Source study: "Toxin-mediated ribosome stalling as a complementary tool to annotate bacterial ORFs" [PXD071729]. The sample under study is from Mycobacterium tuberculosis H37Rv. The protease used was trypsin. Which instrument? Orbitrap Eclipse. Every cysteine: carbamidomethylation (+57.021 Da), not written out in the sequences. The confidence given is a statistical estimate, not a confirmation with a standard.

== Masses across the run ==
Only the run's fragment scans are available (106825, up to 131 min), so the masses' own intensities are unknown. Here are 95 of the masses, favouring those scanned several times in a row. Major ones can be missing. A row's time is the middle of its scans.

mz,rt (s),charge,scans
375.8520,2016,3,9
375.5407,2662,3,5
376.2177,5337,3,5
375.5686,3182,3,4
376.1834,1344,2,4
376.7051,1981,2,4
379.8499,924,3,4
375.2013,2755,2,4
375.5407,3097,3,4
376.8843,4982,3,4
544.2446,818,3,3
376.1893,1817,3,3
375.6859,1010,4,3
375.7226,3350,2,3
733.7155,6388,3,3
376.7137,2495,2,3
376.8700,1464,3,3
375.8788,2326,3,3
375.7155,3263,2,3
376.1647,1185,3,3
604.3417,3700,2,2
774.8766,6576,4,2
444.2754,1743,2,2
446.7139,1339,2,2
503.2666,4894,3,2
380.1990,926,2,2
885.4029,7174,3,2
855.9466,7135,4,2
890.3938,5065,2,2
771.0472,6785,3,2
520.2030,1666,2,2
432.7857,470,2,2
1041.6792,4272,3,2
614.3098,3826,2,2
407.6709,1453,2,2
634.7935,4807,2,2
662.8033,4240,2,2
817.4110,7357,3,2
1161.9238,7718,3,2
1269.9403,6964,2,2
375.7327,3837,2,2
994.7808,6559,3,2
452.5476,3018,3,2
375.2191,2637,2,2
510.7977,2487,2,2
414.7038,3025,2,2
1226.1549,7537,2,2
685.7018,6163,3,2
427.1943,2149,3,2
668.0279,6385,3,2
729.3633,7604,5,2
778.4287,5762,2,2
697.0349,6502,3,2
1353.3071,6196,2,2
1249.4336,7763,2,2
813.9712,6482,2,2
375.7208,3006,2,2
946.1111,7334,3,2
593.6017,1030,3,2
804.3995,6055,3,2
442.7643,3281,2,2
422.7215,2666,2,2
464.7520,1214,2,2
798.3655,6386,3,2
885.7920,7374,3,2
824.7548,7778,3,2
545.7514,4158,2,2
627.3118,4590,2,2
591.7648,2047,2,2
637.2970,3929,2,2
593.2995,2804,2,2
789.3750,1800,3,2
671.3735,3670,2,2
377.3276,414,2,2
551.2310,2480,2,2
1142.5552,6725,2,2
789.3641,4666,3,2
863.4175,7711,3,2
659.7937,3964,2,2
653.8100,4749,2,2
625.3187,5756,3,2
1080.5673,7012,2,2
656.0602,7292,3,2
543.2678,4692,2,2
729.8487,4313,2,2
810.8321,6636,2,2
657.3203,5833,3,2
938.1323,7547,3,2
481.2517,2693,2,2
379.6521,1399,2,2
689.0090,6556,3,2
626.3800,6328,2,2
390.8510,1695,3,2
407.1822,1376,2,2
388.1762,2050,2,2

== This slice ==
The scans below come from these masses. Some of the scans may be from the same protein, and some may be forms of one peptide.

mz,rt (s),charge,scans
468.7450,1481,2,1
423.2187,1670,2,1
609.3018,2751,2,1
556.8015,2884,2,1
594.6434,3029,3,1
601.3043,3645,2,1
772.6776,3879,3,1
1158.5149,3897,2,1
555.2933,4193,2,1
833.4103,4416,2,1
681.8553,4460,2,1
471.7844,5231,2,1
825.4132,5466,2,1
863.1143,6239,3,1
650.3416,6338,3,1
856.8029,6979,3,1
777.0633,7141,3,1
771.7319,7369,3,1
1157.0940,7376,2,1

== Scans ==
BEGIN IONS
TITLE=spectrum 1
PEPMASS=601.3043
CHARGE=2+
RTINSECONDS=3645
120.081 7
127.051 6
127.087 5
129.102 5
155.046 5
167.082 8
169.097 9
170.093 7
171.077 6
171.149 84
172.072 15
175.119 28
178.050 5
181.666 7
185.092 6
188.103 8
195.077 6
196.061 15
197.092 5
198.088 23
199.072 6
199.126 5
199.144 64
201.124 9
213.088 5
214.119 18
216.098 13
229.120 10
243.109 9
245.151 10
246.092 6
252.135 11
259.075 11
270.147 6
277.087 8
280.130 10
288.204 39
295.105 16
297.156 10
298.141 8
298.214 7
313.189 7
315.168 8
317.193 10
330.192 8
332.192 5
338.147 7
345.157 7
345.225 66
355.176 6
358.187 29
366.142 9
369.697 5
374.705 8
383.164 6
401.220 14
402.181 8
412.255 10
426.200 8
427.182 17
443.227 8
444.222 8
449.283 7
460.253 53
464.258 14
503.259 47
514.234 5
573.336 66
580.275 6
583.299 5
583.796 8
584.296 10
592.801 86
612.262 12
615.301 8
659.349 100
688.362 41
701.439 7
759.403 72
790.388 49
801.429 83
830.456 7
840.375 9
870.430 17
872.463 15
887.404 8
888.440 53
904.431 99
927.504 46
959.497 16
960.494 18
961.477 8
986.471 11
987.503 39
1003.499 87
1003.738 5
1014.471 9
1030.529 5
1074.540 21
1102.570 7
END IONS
Peptide matches: {"GNASAPMAVDIR": "high"}
Source protein: Acyl-CoA dehydrogenase fadE16 (ERS007681_00198, A0A654T4K6)
Identified fragments: 155.046 b2-NH3; 172.072 b2; 175.119 y1; 243.109 b3; 288.204 y2; 383.164 b5-H2O; 401.220 y7^2+; 573.336 y5; 801.429 y7; 872.463 y8; 959.497 y9; 960.494 y9 13C; 1030.529 y10
Apparently also in the isolation window: VVVNMGVGEAAR, charge 2, m/z 601.32; its peaks: 199.144 b2; 298.214 b3; 317.193 y3; 412.255 b4; 503.259 y5; 659.349 y7; 790.388 y8; 904.431 y9; 1003.499 y10; 1102.570 y11

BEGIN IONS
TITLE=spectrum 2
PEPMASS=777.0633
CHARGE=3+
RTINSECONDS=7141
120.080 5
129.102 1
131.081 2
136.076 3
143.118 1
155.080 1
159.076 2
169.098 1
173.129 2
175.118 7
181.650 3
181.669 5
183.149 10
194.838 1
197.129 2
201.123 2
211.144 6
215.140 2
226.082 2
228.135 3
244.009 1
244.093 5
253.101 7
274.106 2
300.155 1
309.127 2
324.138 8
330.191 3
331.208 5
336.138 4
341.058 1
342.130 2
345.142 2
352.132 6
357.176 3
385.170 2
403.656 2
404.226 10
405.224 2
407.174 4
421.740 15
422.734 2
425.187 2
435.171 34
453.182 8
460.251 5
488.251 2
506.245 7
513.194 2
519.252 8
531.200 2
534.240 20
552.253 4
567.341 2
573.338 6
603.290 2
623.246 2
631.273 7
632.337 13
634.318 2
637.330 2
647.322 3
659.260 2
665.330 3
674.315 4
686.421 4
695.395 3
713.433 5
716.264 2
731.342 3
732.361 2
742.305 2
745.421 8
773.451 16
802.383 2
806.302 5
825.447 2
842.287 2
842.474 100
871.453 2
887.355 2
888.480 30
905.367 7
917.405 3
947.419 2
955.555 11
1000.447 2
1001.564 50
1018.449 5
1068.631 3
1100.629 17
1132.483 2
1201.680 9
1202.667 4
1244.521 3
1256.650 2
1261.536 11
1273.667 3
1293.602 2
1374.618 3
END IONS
Peptide matches: {"ASGEDAGAM[+15.9949]VLNELIPLLDTQR": "high"}
Source protein: Acyl-CoA:diacylglycerol acyltransferase (Rv0774c, I6Y8R4)
Identified fragments: 131.081 a2; 159.076 b2; 175.118 y1; 244.093 internal DAG; 274.106 internal SGE; 345.142 b4; 357.176 internal LNE; 404.226 y3; 421.740 y7^2+; 513.194 b6-H2O; 519.252 y4; 531.200 b6; 632.337 y5; 659.260 b8; 742.305 b9-CH4SO; 745.421 y6; 806.302 b9; 825.447 y7-NH3; 842.474 y7; 887.355 b10-H2O; 905.367 b10; 955.555 y8; 1000.447 b11-H2O; 1018.449 b11; 1068.631 y9; 1132.483 b12; 1244.521 b13-NH3; 1261.536 b13; 1374.618 b14

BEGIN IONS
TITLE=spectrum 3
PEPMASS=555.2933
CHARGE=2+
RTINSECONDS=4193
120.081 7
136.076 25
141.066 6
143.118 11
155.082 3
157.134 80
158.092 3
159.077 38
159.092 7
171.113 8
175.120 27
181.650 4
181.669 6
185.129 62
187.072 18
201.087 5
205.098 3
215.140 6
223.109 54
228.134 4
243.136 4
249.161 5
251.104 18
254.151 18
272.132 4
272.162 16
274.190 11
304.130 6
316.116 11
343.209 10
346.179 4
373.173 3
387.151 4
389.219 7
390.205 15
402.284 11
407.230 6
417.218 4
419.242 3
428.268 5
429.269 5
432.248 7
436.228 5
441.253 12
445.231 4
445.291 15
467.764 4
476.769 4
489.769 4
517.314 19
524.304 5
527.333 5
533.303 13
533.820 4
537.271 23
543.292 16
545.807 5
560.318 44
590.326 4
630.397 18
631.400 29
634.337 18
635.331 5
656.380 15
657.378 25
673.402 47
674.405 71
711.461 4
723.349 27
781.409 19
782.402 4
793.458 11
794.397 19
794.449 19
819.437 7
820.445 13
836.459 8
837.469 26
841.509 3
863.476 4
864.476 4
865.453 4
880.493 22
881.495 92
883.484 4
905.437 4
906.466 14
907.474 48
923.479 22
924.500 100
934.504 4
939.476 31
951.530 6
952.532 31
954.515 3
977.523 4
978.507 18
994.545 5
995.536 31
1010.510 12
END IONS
Peptide matches: {"VAGTFTGMGLR": "fairly high"}
Source protein: Acyl-CoA dehydrogenase fadE16 (ERS007681_00198, A0A654T4K6)
Identified fragments: 120.081 imm(F); 143.118 a2; 158.092 y1-NH3; 171.113 b2; 175.120 y1; 228.134 b3; 634.337 y6; 781.409 y7; 939.476 y9; 1010.510 y10

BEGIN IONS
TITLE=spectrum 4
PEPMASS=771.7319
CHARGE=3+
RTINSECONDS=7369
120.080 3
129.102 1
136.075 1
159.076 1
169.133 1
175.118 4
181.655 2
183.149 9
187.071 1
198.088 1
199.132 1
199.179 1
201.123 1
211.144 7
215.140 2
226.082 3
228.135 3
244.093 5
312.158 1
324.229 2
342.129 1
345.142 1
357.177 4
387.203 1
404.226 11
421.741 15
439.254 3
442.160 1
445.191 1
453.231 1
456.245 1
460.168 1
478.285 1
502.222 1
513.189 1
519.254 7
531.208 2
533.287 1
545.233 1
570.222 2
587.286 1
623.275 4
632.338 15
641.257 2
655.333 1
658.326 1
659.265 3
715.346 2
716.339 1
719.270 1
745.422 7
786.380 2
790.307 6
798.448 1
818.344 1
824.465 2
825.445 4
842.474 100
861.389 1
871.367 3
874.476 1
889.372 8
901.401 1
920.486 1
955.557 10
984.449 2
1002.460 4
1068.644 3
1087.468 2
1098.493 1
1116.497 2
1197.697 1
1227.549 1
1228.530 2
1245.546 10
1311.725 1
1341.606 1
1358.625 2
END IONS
Against scan 2, the neutral mass is about 15.99 Da lighter. The peaks in common include that scan's y3, y4, y5, y6, y7, y7^2+, y8 and y9. Shifted by that mass: that scan's b9 to 790.307, b10 to 889.372, b11 to 1002.460, b12 to 1116.497, b13 to 1245.546.
Peptide matches: {"ASGEDAGAMVLNELIPLLDTQR": "high"}
Source protein: Acyl-CoA:diacylglycerol acyltransferase (Rv0774c, I6Y8R4)
Identified fragments: 159.076 b2; 175.118 y1; 183.149 internal IP-CO; 187.071 internal GE; 198.088 b3-H2O; 211.144 internal IP; 226.082 internal NE-H2O; 228.135 internal LN; 244.093 internal NE; 324.229 internal LIP; 345.142 b4; 357.177 internal LNE; 387.203 y3-NH3; 404.226 y3; 421.741 y7^2+; 439.254 internal PLLD; 442.160 b5-H2O; 456.245 internal VLNE; 460.168 b5; 478.285 y8^2+; 502.222 y4-NH3; 513.189 b6-H2O; 519.254 y4; 531.208 b6; 570.222 b7-H2O; 632.338 y5; 641.257 b8-H2O; 659.265 b8; 745.422 y6; 790.307 b9; 824.465 y7-H2O; 825.445 y7-NH3; 842.474 y7; 871.367 b10-H2O; 889.372 b10; 955.557 y8; 984.449 b11-H2O; 1002.460 b11; 1068.644 y9; 1098.493 b12-H2O; 1116.497 b12; 1197.697 y10; 1228.530 b13-NH3; 1245.546 b13; 1311.725 y11; 1341.606 b14-NH3; 1358.625 b14

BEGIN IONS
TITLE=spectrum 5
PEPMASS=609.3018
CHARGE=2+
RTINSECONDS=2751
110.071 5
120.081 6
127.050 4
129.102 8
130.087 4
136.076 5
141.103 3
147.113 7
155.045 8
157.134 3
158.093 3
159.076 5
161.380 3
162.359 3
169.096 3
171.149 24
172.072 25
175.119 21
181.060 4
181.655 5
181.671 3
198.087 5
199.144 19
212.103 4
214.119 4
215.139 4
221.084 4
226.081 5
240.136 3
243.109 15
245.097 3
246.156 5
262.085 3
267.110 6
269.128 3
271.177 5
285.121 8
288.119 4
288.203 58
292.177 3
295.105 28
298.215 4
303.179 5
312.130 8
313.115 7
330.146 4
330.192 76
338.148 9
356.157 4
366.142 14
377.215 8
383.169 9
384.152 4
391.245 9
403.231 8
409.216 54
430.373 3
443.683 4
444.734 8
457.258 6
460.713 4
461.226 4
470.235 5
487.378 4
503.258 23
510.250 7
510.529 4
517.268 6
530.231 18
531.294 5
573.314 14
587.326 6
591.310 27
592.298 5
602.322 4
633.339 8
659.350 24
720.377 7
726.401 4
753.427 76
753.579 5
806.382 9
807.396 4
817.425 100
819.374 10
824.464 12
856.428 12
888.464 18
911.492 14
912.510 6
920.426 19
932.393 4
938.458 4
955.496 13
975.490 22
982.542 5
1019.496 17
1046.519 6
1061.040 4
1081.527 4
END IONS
Relative to scan 1, the neutral mass is about 15.99 Da heavier. Recurring here: scan 1's b2, b3, y1 and y2. Shifted by that mass, divided by the ion's charge: scan 1's y7 to 817.425, y7^2+ to 409.216, y8 to 888.464, y9 to 975.490.
Peptide matches: {"GNASAPM[+15.9949]AVDIR": "high"}
Source protein: Acyl-CoA dehydrogenase fadE16 (ERS007681_00198, A0A654T4K6)
Identified fragments: 155.045 b2-NH3; 158.093 y1-NH3; 172.072 b2; 175.119 y1; 226.081 b3-NH3; 243.109 b3; 271.177 y2-NH3; 288.203 y2; 312.130 b4-H2O; 313.115 b4-NH3; 377.215 y7-CH4SO^2+; 383.169 b5-H2O; 384.152 b5-NH3; 403.231 y3; 409.216 y7^2+; 444.734 y8^2+; 530.231 internal PM[+15.9949]AVD; 720.377 y6; 753.427 y7-CH4SO; 817.425 y7; 824.464 y8-CH4SO; 888.464 y8; 911.492 y9-CH4SO; 975.490 y9
Apparently also in the isolation window: VVVNM[+15.9949]GVGEAAR, charge 2, m/z 609.32; its peaks: 199.144 b2; 246.156 y2; 298.215 b3; 503.258 y5; 659.350 y7; 806.382 y8; 920.426 y9; 1019.496 y10

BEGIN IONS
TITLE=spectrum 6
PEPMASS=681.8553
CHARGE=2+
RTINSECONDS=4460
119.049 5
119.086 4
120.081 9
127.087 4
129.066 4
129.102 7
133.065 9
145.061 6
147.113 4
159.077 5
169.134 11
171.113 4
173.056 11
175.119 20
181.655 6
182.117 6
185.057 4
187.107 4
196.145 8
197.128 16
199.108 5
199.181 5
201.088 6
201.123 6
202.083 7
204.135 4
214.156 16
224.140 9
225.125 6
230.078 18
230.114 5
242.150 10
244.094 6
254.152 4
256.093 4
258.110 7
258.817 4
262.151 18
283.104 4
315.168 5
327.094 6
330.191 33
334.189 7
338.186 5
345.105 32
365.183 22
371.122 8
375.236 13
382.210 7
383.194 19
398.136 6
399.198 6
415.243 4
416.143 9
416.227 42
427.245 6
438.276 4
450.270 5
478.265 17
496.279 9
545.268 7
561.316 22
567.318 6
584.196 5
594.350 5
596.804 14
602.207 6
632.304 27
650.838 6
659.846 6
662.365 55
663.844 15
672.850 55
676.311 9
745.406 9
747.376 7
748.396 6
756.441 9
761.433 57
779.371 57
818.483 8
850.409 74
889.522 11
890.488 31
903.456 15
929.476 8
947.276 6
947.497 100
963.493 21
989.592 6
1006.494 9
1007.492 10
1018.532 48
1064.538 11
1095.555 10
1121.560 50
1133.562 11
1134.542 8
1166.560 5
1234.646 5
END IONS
Peptide matches: {"QLGTLAFSEPGSR": "high"}
Source protein: Acyl-CoA dehydrogenase fadE16 (ERS007681_00198, A0A654T4K6)
Identified fragments: 120.081 imm(F); 145.061 internal GS; 159.077 internal GT; 171.113 internal LG; 175.119 y1; 214.156 a2; 224.140 b2-H2O; 225.125 b2-NH3; 242.150 b2; 262.151 y2; 382.210 b4-H2O; 383.194 b4-NH3; 399.198 y4-NH3; 416.227 y4; 496.279 b5-NH3; 545.268 y5; 567.318 b6-NH3; 632.304 y6; 672.850 parent-H2O^2+; 779.371 y7; 850.409 y8; 929.476 b9-H2O; 963.493 y9; 1064.538 y10; 1121.560 y11; 1234.646 y12
Apparently also in the isolation window: DGGDAGEVTWLSR, charge 2, m/z 681.82; its peaks: 173.056 b2; 230.078 b3; 345.105 b4; 375.236 y3; 416.143 b5; 561.316 y4; 602.207 b7; 662.365 y5; 761.433 y6; 947.497 y8; 1018.532 y9; 1133.562 y10

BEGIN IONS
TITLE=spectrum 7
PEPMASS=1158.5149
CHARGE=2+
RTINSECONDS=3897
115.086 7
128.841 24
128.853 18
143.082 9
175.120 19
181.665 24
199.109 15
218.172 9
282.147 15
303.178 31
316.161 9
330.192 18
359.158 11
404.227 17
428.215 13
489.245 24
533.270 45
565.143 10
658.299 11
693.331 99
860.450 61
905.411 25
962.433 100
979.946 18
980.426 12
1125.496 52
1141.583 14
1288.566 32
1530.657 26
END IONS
Peptide matches: {"AATDPTTQGGQYYGPDGFGEQR": "high"}
Source protein: Probable dehydrogenase/reductase (Rv0439c, O53726)
Identified fragments: 115.086 a2; 143.082 b2; 175.120 y1; 199.109 internal PT; 303.178 y2; 359.158 b4; 428.215 internal PTTQ; 489.245 y4; 658.299 b7; 693.331 y6; 905.411 y8; 962.433 y9; 1125.496 y10; 1288.566 y11; 1530.657 y14

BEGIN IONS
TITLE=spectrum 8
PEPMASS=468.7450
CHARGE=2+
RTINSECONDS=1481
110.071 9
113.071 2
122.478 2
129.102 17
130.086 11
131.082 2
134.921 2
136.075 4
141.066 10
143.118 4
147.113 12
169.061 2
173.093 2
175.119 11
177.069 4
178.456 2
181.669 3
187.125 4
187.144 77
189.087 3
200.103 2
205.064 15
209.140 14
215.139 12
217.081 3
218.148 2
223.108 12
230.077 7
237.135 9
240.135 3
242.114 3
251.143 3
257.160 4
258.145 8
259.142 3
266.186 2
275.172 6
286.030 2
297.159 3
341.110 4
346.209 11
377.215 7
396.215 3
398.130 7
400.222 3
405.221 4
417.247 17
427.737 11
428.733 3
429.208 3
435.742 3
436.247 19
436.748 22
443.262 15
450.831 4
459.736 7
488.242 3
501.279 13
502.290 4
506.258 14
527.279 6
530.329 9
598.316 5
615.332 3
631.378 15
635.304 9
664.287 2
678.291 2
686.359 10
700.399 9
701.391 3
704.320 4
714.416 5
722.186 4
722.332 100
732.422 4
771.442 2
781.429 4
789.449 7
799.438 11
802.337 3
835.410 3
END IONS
Peptide matches: {"M[+15.9949]GTTLAAQK": "high"}
Source protein: Acyl-CoA dehydrogenase fadE16 (ERS007681_00198, A0A654T4K6)
Identified fragments: 129.102 y1-H2O; 130.086 y1-NH3; 141.066 b2-CH4SO; 147.113 y1; 177.069 a2; 205.064 b2; 242.114 b3-CH4SO; 257.160 y2-H2O; 258.145 y2-NH3; 275.172 y2; 346.209 y3; 400.222 y4-NH3; 417.247 y4; 436.748 parent-CH4SO^2+; 459.736 parent-H2O^2+; 530.329 y5; 598.316 b7-CH4SO; 631.378 y6; 714.416 y7-H2O; 732.422 y7; 771.442 y8-H2O; 789.449 y8
Apparently also in the isolation window: TLSEETTR, charge 2, m/z 468.74; its peaks: 175.119 y1; 215.139 b2; 377.215 y3; 506.258 y4; 635.304 y5; 722.332 y6

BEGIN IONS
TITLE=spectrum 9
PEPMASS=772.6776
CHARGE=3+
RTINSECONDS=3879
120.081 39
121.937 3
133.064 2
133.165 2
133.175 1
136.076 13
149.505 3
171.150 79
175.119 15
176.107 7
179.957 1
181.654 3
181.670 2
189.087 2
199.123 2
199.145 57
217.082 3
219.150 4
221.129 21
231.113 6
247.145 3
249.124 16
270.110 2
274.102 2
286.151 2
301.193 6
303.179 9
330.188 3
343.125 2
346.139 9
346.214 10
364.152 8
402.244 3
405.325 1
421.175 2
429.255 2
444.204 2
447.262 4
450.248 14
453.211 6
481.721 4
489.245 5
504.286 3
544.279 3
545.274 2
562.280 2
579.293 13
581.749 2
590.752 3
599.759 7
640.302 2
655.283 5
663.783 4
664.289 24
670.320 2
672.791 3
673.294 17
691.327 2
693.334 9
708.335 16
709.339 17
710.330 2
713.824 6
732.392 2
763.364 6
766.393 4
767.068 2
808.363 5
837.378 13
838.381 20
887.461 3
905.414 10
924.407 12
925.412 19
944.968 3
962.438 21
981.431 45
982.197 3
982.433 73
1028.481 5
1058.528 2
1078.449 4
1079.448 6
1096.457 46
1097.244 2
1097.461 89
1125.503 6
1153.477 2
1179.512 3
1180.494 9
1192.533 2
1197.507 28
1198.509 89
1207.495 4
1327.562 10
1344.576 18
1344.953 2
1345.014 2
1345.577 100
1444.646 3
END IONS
Same neutral mass as scan 7, at another charge and at about the same time. Recurring here: that scan's y1, y2, y4, y6, y8, y9 and y10.
Peptide matches: {"AATDPTTQGGQYYGPDGFGEQR": "fairly high"}
Source protein: Probable dehydrogenase/reductase (Rv0439c, O53726)
Identified fragments: 120.081 imm(F); 136.076 imm(Y); 175.119 y1; 286.151 y2-NH3; 303.179 y2; 444.204 y8-H2O^2+; 453.211 y8^2+; 481.721 y9^2+; 489.245 y4; 640.302 b7-H2O; 693.334 y6; 808.363 y7; 905.414 y8; 962.438 y9; 1028.481 b11; 1125.503 y10
Apparently also in the isolation window: VVFTDGSEEEFQR, charge 2, m/z 771.86; its peaks: 199.145 b2; 346.214 b3; 447.262 b4; 450.248 y3; 579.293 y4; 708.335 y5; 837.378 y6; 924.407 y7; 981.431 y8; 1096.457 y9; 1197.507 y10; 1344.576 y11

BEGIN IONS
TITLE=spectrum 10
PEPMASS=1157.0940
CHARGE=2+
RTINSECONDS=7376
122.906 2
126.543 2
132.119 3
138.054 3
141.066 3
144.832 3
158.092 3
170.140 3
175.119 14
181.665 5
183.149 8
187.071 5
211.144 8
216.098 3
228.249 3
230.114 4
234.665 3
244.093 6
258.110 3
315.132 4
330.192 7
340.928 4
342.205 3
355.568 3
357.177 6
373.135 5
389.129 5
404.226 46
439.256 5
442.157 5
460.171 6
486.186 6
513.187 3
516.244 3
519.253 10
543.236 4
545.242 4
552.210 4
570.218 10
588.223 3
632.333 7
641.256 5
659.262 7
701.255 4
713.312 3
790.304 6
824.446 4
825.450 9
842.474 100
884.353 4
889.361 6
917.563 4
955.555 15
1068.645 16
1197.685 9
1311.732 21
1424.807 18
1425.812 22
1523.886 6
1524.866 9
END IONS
Same neutral mass as scan 4, in a different charge state and at about the same time. Shared peaks include that scan's y3, y4, y5, y7, y8, y9, y10 and y11.
Peptide matches: {"ASGEDAGAMVLNELIPLLDTQR": "high"}
Source protein: Acyl-CoA:diacylglycerol acyltransferase (Rv0774c, I6Y8R4)
Identified fragments: 141.066 b2-H2O; 158.092 y1-NH3; 175.119 y1; 183.149 internal IP-CO; 187.071 internal GE; 211.144 internal IP; 216.098 b3; 230.114 internal TQ; 244.093 internal NE; 315.132 internal DAGA; 342.205 internal LLD; 357.177 internal LNE; 373.135 internal GEDA; 389.129 internal SGED; 404.226 y3; 439.256 internal PLLD; 442.157 b5-H2O; 460.171 b5; 513.187 b6-H2O; 519.253 y4; 570.218 b7-H2O; 588.223 b7; 632.333 y5; 641.256 b8-H2O; 659.262 b8; 790.304 b9; 825.450 y7-NH3; 842.474 y7; 889.361 b10; 955.555 y8; 1068.645 y9; 1197.685 y10; 1311.732 y11; 1424.807 y12; 1425.812 y12 13C; 1523.886 y13

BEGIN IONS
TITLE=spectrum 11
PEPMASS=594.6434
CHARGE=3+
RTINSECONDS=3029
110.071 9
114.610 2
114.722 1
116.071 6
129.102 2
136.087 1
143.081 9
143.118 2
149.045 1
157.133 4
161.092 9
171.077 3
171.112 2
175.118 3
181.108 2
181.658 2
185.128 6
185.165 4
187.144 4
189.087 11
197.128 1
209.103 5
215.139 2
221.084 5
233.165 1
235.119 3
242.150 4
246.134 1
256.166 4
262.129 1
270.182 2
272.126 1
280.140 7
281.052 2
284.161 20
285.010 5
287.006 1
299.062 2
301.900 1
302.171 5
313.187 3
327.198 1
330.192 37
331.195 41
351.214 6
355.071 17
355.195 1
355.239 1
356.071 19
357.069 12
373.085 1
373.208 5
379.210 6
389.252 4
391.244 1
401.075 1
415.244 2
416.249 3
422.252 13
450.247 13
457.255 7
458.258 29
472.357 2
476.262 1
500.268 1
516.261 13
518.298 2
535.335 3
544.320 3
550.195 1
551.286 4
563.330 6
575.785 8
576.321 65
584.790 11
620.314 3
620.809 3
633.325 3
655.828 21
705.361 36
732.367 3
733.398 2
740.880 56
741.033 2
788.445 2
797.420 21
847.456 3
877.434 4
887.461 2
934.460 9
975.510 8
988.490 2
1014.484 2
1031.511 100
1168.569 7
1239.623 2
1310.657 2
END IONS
Peptide matches: {"STIAVAAHPGGSNTELTR": "high"}
Source protein: Probable dehydrogenase/reductase (Rv0439c, O53726)
Identified fragments: 110.071 imm(H); 143.081 internal AA; 143.118 internal AV-CO; 157.133 internal IA-CO; 161.092 a2; 171.077 b2-H2O; 171.112 internal AV; 175.118 y1; 181.108 internal AH-CO; 185.128 internal IA; 187.144 internal TI-CO; 189.087 b2; 197.128 internal TI-H2O; 209.103 internal AH; 215.139 internal TI; 235.119 internal HP; 242.150 internal AVA; 280.140 internal AAH; 284.161 b3-H2O; 302.171 b3; 313.187 internal AVAA; 355.195 b4-H2O; 373.208 b4; 379.210 internal VAAH; 389.252 y3; 516.261 y10^2+; 518.298 y4; 575.785 y11-H2O^2+; 584.790 y11^2+; 620.314 y12^2+; 655.828 y13^2+; 705.361 y14^2+; 732.367 y15-NH3^2+; 740.880 y15^2+; 797.420 y16^2+; 877.434 y8; 934.460 y9; 1014.484 y10-NH3; 1031.511 y10; 1168.569 y11; 1239.623 y12; 1310.657 y13

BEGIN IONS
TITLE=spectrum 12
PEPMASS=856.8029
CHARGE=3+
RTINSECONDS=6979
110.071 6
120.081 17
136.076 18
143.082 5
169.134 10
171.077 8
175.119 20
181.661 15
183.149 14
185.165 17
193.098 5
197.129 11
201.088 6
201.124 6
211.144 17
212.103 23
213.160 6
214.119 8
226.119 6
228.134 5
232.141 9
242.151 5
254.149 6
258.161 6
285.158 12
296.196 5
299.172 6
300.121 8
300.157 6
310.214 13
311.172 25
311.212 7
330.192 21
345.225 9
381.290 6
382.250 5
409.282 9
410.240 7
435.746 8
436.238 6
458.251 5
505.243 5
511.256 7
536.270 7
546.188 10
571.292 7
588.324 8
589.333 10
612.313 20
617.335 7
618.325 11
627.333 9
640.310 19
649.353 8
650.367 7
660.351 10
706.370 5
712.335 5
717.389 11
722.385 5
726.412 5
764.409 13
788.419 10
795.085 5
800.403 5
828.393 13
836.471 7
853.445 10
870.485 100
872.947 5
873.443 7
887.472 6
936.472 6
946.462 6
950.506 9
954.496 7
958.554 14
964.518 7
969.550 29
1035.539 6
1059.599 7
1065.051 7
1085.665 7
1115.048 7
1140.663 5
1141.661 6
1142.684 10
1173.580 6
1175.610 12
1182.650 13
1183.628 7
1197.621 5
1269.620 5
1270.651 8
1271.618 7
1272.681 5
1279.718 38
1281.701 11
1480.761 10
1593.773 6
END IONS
Peptide matches: {"STEPLVVGAVAYTPNVVPIWEGIR at M+1": "fairly high"}
Source protein: Acyl-CoA dehydrogenase fadE16 (ERS007681_00198, A0A654T4K6)
Identified fragments: 136.076 imm(Y); 171.077 b2-H2O; 175.119 y1; 228.134 internal VGA; 242.151 internal AVA; 296.196 internal VVP; 299.172 internal GAVA; 300.121 b3-H2O; 300.157 internal EGI; 310.214 internal PLV; 311.172 internal PNV; 345.225 y3; 409.282 internal PLVV; 410.240 internal PNVV; 435.746 y7^2+; 627.333 b6; 660.351 y5; 726.412 b7; 870.485 y7; 969.550 y8; 1182.650 y10; 1279.718 y11

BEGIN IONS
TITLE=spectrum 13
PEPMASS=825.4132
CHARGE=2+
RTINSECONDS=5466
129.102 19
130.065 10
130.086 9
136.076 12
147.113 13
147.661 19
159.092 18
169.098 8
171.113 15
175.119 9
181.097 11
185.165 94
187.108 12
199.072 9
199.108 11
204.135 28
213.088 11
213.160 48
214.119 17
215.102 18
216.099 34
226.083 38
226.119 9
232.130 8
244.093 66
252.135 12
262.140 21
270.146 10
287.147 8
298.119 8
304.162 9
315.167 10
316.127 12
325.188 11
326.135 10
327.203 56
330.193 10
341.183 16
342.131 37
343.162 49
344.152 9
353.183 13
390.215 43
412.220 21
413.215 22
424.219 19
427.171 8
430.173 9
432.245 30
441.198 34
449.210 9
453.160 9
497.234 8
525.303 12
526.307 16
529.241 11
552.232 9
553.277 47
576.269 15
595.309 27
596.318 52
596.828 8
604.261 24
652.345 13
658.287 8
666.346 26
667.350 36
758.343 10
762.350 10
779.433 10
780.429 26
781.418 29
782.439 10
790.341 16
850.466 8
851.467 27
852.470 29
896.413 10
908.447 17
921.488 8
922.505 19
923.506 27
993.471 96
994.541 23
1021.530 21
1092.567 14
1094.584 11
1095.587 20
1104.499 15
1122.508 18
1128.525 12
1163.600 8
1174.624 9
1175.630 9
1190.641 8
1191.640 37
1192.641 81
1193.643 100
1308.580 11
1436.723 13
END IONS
Peptide matches: {"ASVNDAALTITESAMR": "fairly high"}
Source protein: Acyl-CoA dehydrogenase fadE16 (ERS007681_00198, A0A654T4K6)
Identified fragments: 175.119 y1; 908.447 y8; 1021.530 y9; 1092.567 y10; 1163.600 y11
Apparently also in the isolation window: VDQWEPDEVYWGK, charge 2, m/z 825.88; its peaks: 147.113 y1; 204.135 y2; 215.102 b2; 343.162 b3; 390.215 y3; 529.241 b4; 553.277 y4; 652.345 y5; 896.413 y7; 1122.508 y9; 1308.580 y10

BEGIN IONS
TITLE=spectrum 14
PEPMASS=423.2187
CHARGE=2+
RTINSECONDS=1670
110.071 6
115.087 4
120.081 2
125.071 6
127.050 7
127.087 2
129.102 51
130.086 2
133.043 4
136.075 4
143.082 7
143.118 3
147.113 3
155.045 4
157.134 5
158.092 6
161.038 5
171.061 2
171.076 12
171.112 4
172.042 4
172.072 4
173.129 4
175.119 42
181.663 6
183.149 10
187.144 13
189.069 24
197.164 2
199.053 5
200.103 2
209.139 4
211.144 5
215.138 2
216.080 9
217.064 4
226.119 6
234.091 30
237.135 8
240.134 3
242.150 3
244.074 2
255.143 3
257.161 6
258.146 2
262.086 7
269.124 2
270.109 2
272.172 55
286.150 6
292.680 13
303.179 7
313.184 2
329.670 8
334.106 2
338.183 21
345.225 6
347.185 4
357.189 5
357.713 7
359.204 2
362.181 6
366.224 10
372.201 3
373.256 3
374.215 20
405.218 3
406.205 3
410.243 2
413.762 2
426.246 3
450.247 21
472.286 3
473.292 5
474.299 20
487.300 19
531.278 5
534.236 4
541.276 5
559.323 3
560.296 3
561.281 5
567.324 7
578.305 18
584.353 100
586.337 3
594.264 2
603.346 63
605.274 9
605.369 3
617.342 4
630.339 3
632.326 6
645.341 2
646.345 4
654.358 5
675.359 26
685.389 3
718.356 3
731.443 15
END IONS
Peptide matches: {"CTPLAQR": "high"}
Source protein: Acyl-CoA dehydrogenase fadE16 (ERS007681_00198, A0A654T4K6)
Identified fragments: 133.043 a1; 158.092 y1-NH3; 175.119 y1; 234.091 a2; 244.074 b2-H2O; 262.086 b2; 286.150 y2-NH3; 292.680 y5^2+; 303.179 y2; 357.189 y3-NH3; 374.215 y3; 410.243 internal PLAQ; 487.300 y4; 567.324 y5-NH3; 584.353 y5
Apparently also in the isolation window: GALAM[+15.9949]DPR, charge 2, m/z 423.71; its peaks: 242.150 b3; 272.172 y2; 534.236 y4; 605.274 y5; 718.356 y6

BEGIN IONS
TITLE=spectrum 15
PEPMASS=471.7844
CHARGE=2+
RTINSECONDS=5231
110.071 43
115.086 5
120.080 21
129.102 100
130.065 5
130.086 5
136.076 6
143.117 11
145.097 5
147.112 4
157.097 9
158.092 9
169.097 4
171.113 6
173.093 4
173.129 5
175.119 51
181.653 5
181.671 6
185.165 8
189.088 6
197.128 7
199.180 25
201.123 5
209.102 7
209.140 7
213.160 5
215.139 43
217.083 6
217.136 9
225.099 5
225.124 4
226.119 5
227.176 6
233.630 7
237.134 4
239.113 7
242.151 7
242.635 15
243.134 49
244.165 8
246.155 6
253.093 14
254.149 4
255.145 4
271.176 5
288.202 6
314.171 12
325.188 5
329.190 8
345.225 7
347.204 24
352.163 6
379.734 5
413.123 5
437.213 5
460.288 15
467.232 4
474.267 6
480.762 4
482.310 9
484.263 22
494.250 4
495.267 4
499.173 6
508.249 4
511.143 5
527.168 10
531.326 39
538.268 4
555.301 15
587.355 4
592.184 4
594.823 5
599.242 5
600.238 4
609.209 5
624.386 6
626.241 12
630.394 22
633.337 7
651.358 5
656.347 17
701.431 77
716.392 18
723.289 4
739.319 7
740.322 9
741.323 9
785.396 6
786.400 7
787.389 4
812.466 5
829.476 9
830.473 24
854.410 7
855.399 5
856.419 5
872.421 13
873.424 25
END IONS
Peptide matches: {"ILELEGLR": "fairly high"}
Source protein: Acyl-CoA dehydrogenase fadE16 (ERS007681_00198, A0A654T4K6)
Identified fragments: 158.092 y1-NH3; 175.119 y1; 199.180 a2; 227.176 b2; 271.176 y2-NH3; 288.202 y2; 345.225 y3; 474.267 y4; 587.355 y5; 716.392 y6; 829.476 y7
Apparently also in the isolation window: GVNCDHVLISETAHTAR, charge 4, m/z 470.73; its peaks: 157.097 b2; 246.155 y2; 347.204 y3; 484.263 y4; 555.301 y5; 656.347 y6; 872.421 y8

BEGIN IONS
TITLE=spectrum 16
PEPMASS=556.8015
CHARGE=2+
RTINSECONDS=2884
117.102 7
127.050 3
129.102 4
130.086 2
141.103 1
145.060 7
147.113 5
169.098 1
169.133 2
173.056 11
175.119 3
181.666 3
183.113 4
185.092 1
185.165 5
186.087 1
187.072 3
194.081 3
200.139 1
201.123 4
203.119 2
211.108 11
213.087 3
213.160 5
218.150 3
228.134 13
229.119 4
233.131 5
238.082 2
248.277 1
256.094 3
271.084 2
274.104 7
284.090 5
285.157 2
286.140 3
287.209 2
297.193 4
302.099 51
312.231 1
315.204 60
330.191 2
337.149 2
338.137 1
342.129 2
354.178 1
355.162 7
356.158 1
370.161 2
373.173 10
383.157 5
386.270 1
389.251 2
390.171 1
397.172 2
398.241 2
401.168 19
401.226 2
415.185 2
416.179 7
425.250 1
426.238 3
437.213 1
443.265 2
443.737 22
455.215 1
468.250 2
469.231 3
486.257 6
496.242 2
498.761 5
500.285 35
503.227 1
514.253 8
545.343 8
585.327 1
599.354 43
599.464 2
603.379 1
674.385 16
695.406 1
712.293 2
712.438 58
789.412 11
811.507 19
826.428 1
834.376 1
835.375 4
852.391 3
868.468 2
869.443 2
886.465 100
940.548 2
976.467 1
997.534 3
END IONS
Peptide matches: {"LDVGEPVLDR": "medium"}
Source protein: Uncharacterized protein (ERS007703_00411, A0A0U0QKT2), if the peptide is right
Identified fragments: 175.119 y1; 201.123 a2; 211.108 b2-H2O; 229.119 b2; 486.257 a5; 496.242 b5-H2O; 514.253 b5; 599.354 y5

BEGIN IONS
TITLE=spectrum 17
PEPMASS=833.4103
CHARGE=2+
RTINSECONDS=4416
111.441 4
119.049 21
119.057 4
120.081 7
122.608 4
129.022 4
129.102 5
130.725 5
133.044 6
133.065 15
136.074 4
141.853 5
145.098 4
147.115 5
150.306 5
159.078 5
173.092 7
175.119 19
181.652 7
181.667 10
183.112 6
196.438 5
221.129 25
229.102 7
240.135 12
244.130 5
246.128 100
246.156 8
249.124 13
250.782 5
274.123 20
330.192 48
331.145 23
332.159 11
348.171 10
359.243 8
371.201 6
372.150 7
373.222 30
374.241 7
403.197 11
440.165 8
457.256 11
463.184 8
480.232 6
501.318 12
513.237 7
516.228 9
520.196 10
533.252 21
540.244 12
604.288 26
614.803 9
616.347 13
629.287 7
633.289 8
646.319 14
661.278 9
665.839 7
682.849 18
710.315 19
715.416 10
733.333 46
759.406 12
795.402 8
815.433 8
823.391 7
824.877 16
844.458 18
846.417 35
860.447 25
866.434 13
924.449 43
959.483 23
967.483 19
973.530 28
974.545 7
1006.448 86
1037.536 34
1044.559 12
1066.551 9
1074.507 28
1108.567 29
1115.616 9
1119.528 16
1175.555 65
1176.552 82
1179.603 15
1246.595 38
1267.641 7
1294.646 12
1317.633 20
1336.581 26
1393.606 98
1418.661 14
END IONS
Relative to scan 13, this peptide measures about 15.99 Da heavier. Shared peaks include scan 13's y1. Moved by the same mass: scan 13's y8 to 924.449, y9 to 1037.536, y10 to 1108.567, y11 to 1179.603.
Peptide matches: {"ASVNDAALTITESAM[+15.9949]R": "fairly high"}
Source protein: Acyl-CoA dehydrogenase fadE16 (ERS007681_00198, A0A654T4K6)
Identified fragments: 159.078 b2; 175.119 y1; 240.135 b3-H2O; 480.232 y4; 540.244 b6-H2O; 629.287 b7; 646.319 y6-CH4SO; 710.315 y6; 759.406 y7-CH4SO; 823.391 y7; 860.447 y8-CH4SO; 924.449 y8; 973.530 y9-CH4SO; 1037.536 y9; 1108.567 y10; 1179.603 y11; 1294.646 y12
Apparently also in the isolation window: CIGCGLCIEACPTR, charge 2, m/z 833.86; its peaks: 274.123 b2; 331.145 b3; 373.222 y3; 533.252 y4; 604.288 y5; 661.278 b6; 733.333 y6; 846.417 y7; 1006.448 y8; 1119.528 y9; 1176.552 y10; 1336.581 y11; 1393.606 y12

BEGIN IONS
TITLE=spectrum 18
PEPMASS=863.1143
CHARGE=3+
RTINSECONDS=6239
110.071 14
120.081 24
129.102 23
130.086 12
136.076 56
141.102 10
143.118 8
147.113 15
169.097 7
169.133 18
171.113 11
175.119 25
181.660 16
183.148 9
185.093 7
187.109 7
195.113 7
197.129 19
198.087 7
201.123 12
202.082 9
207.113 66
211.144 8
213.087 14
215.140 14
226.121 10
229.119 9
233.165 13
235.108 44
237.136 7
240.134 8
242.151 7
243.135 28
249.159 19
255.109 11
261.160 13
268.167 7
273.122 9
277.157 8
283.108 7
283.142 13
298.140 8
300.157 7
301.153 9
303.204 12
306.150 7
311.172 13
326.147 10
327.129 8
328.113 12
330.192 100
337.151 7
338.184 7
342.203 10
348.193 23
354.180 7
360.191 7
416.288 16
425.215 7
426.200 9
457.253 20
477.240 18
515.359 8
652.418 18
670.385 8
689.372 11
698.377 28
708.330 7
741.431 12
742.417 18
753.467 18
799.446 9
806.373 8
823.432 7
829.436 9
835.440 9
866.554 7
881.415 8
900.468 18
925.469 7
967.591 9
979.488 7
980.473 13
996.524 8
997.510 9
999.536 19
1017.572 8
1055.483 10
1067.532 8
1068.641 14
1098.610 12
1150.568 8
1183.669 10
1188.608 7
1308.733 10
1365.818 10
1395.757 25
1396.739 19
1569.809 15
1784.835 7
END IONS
Peptide matches: {"AYLEVAANSVSSPDDTTLTHVLGVK": "high"}
Source protein: Acyl-CoA dehydrogenase fadE16 (ERS007681_00198, A0A654T4K6)
Identified fragments: 110.071 imm(H); 129.102 y1-H2O; 130.086 y1-NH3; 136.076 imm(Y); 147.113 y1; 207.113 a2; 235.108 b2; 242.151 internal VAA; 255.109 internal ANS-H2O; 273.122 internal ANS; 283.142 internal NSV-H2O; 300.157 internal EVA; 301.153 internal NSV; 303.204 y3; 328.113 internal PDD; 338.184 internal THV; 342.203 internal LEV; 348.193 b3; 416.288 y4; 477.240 b4; 515.359 y5; 652.418 y6; 689.372 y13-H2O^2+; 698.377 y13^2+; 753.467 y7; 866.554 y8; 967.591 y9; 997.510 y20-H2O^2+; 1068.641 y10; 1183.669 y11; 1395.757 y13; 1569.809 y15

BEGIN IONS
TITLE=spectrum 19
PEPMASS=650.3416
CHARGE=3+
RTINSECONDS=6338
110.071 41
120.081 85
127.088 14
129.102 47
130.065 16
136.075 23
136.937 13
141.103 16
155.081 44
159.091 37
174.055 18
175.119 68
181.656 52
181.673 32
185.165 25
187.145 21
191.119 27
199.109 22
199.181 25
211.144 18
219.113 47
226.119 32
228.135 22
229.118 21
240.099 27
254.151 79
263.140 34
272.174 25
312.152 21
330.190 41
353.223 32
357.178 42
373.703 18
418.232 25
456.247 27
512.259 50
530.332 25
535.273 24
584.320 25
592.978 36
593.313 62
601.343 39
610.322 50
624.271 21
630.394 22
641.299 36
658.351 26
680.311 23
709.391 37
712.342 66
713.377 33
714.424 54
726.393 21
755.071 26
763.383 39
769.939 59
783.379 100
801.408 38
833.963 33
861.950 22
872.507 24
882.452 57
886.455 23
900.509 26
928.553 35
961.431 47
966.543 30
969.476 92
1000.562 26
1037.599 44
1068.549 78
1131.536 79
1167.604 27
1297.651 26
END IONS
Peptide matches: {"ATPGVVQEVVSVAAEHAER": "high"}
Source protein: Acyl-CoA dehydrogenase fadE16 (ERS007681_00198, A0A654T4K6)
Identified fragments: 110.071 imm(H); 155.081 b2-H2O; 175.119 y1; 254.151 internal PGV; 312.152 y5-H2O^2+; 357.178 internal VQE; 456.247 internal VVQE; 512.259 y4; 584.320 y11^2+; 592.978 y17^3+; 593.313 y17^3+ 13C; 610.322 internal PGVVQE; 624.271 y5-NH3; 641.299 y5; 712.342 y6; 783.379 y7; 882.452 y8; 969.476 y9; 1068.549 y10; 1167.604 y11

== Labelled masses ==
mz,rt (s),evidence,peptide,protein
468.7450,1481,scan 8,M[+15.9949]GTTLAAQK,Acyl-CoA dehydrogenase fadE16 (A0A654T4K6)
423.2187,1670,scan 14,CTPLAQR,Acyl-CoA dehydrogenase fadE16 (A0A654T4K6)
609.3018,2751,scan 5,GNASAPM[+15.9949]AVDIR,Acyl-CoA dehydrogenase fadE16 (A0A654T4K6)
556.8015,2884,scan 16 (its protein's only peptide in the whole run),LDVGEPVLDR (uncertain),"Uncharacterized protein (A0A0U0QKT2), if the peptide is right (rests on one peptide)"
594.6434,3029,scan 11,STIAVAAHPGGSNTELTR,Probable dehydrogenase/reductase (O53726)
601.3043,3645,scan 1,GNASAPMAVDIR,Acyl-CoA dehydrogenase fadE16 (A0A654T4K6)
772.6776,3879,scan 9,AATDPTTQGGQYYGPDGFGEQR,Probable dehydrogenase/reductase (O53726)
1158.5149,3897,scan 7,AATDPTTQGGQYYGPDGFGEQR,Probable dehydrogenase/reductase (O53726)
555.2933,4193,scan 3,VAGTFTGMGLR,Acyl-CoA dehydrogenase fadE16 (A0A654T4K6)
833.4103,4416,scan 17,ASVNDAALTITESAM[+15.9949]R,Acyl-CoA dehydrogenase fadE16 (A0A654T4K6)
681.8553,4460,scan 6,QLGTLAFSEPGSR,Acyl-CoA dehydrogenase fadE16 (A0A654T4K6)
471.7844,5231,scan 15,ILELEGLR,Acyl-CoA dehydrogenase fadE16 (A0A654T4K6)
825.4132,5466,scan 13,ASVNDAALTITESAMR,Acyl-CoA dehydrogenase fadE16 (A0A654T4K6)
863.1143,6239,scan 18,AYLEVAANSVSSPDDTTLTHVLGVK,Acyl-CoA dehydrogenase fadE16 (A0A654T4K6)
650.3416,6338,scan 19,ATPGVVQEVVSVAAEHAER,Acyl-CoA dehydrogenase fadE16 (A0A654T4K6)
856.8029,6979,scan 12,STEPLVVGAVAYTPNVVPIWEGIR at M+1,Acyl-CoA dehydrogenase fadE16 (A0A654T4K6)
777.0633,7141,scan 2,ASGEDAGAM[+15.9949]VLNELIPLLDTQR,Acyl-CoA:diacylglycerol acyltransferase (I6Y8R4)
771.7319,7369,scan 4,ASGEDAGAMVLNELIPLLDTQR,Acyl-CoA:diacylglycerol acyltransferase (I6Y8R4)
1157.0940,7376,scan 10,ASGEDAGAMVLNELIPLLDTQR,Acyl-CoA:diacylglycerol acyltransferase (I6Y8R4)

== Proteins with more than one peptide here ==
- Scans 1, 3, 5, 6, 8, 12, 13, 14, 15, 17, 18 and 19: 10 peptides of Acyl-CoA dehydrogenase fadE16 (ERS007681_00198, A0A654T4K6). These scans cover residues 2-20, 107-119, 182-204, 277-326, 377-400, 454-460 and 616-623 of its 649 residues.
- Scans 7, 9 and 11: 2 peptides of Probable dehydrogenase/reductase (Rv0439c, O53726). These scans cover residues 207-224 and 255-276 of its 311 residues.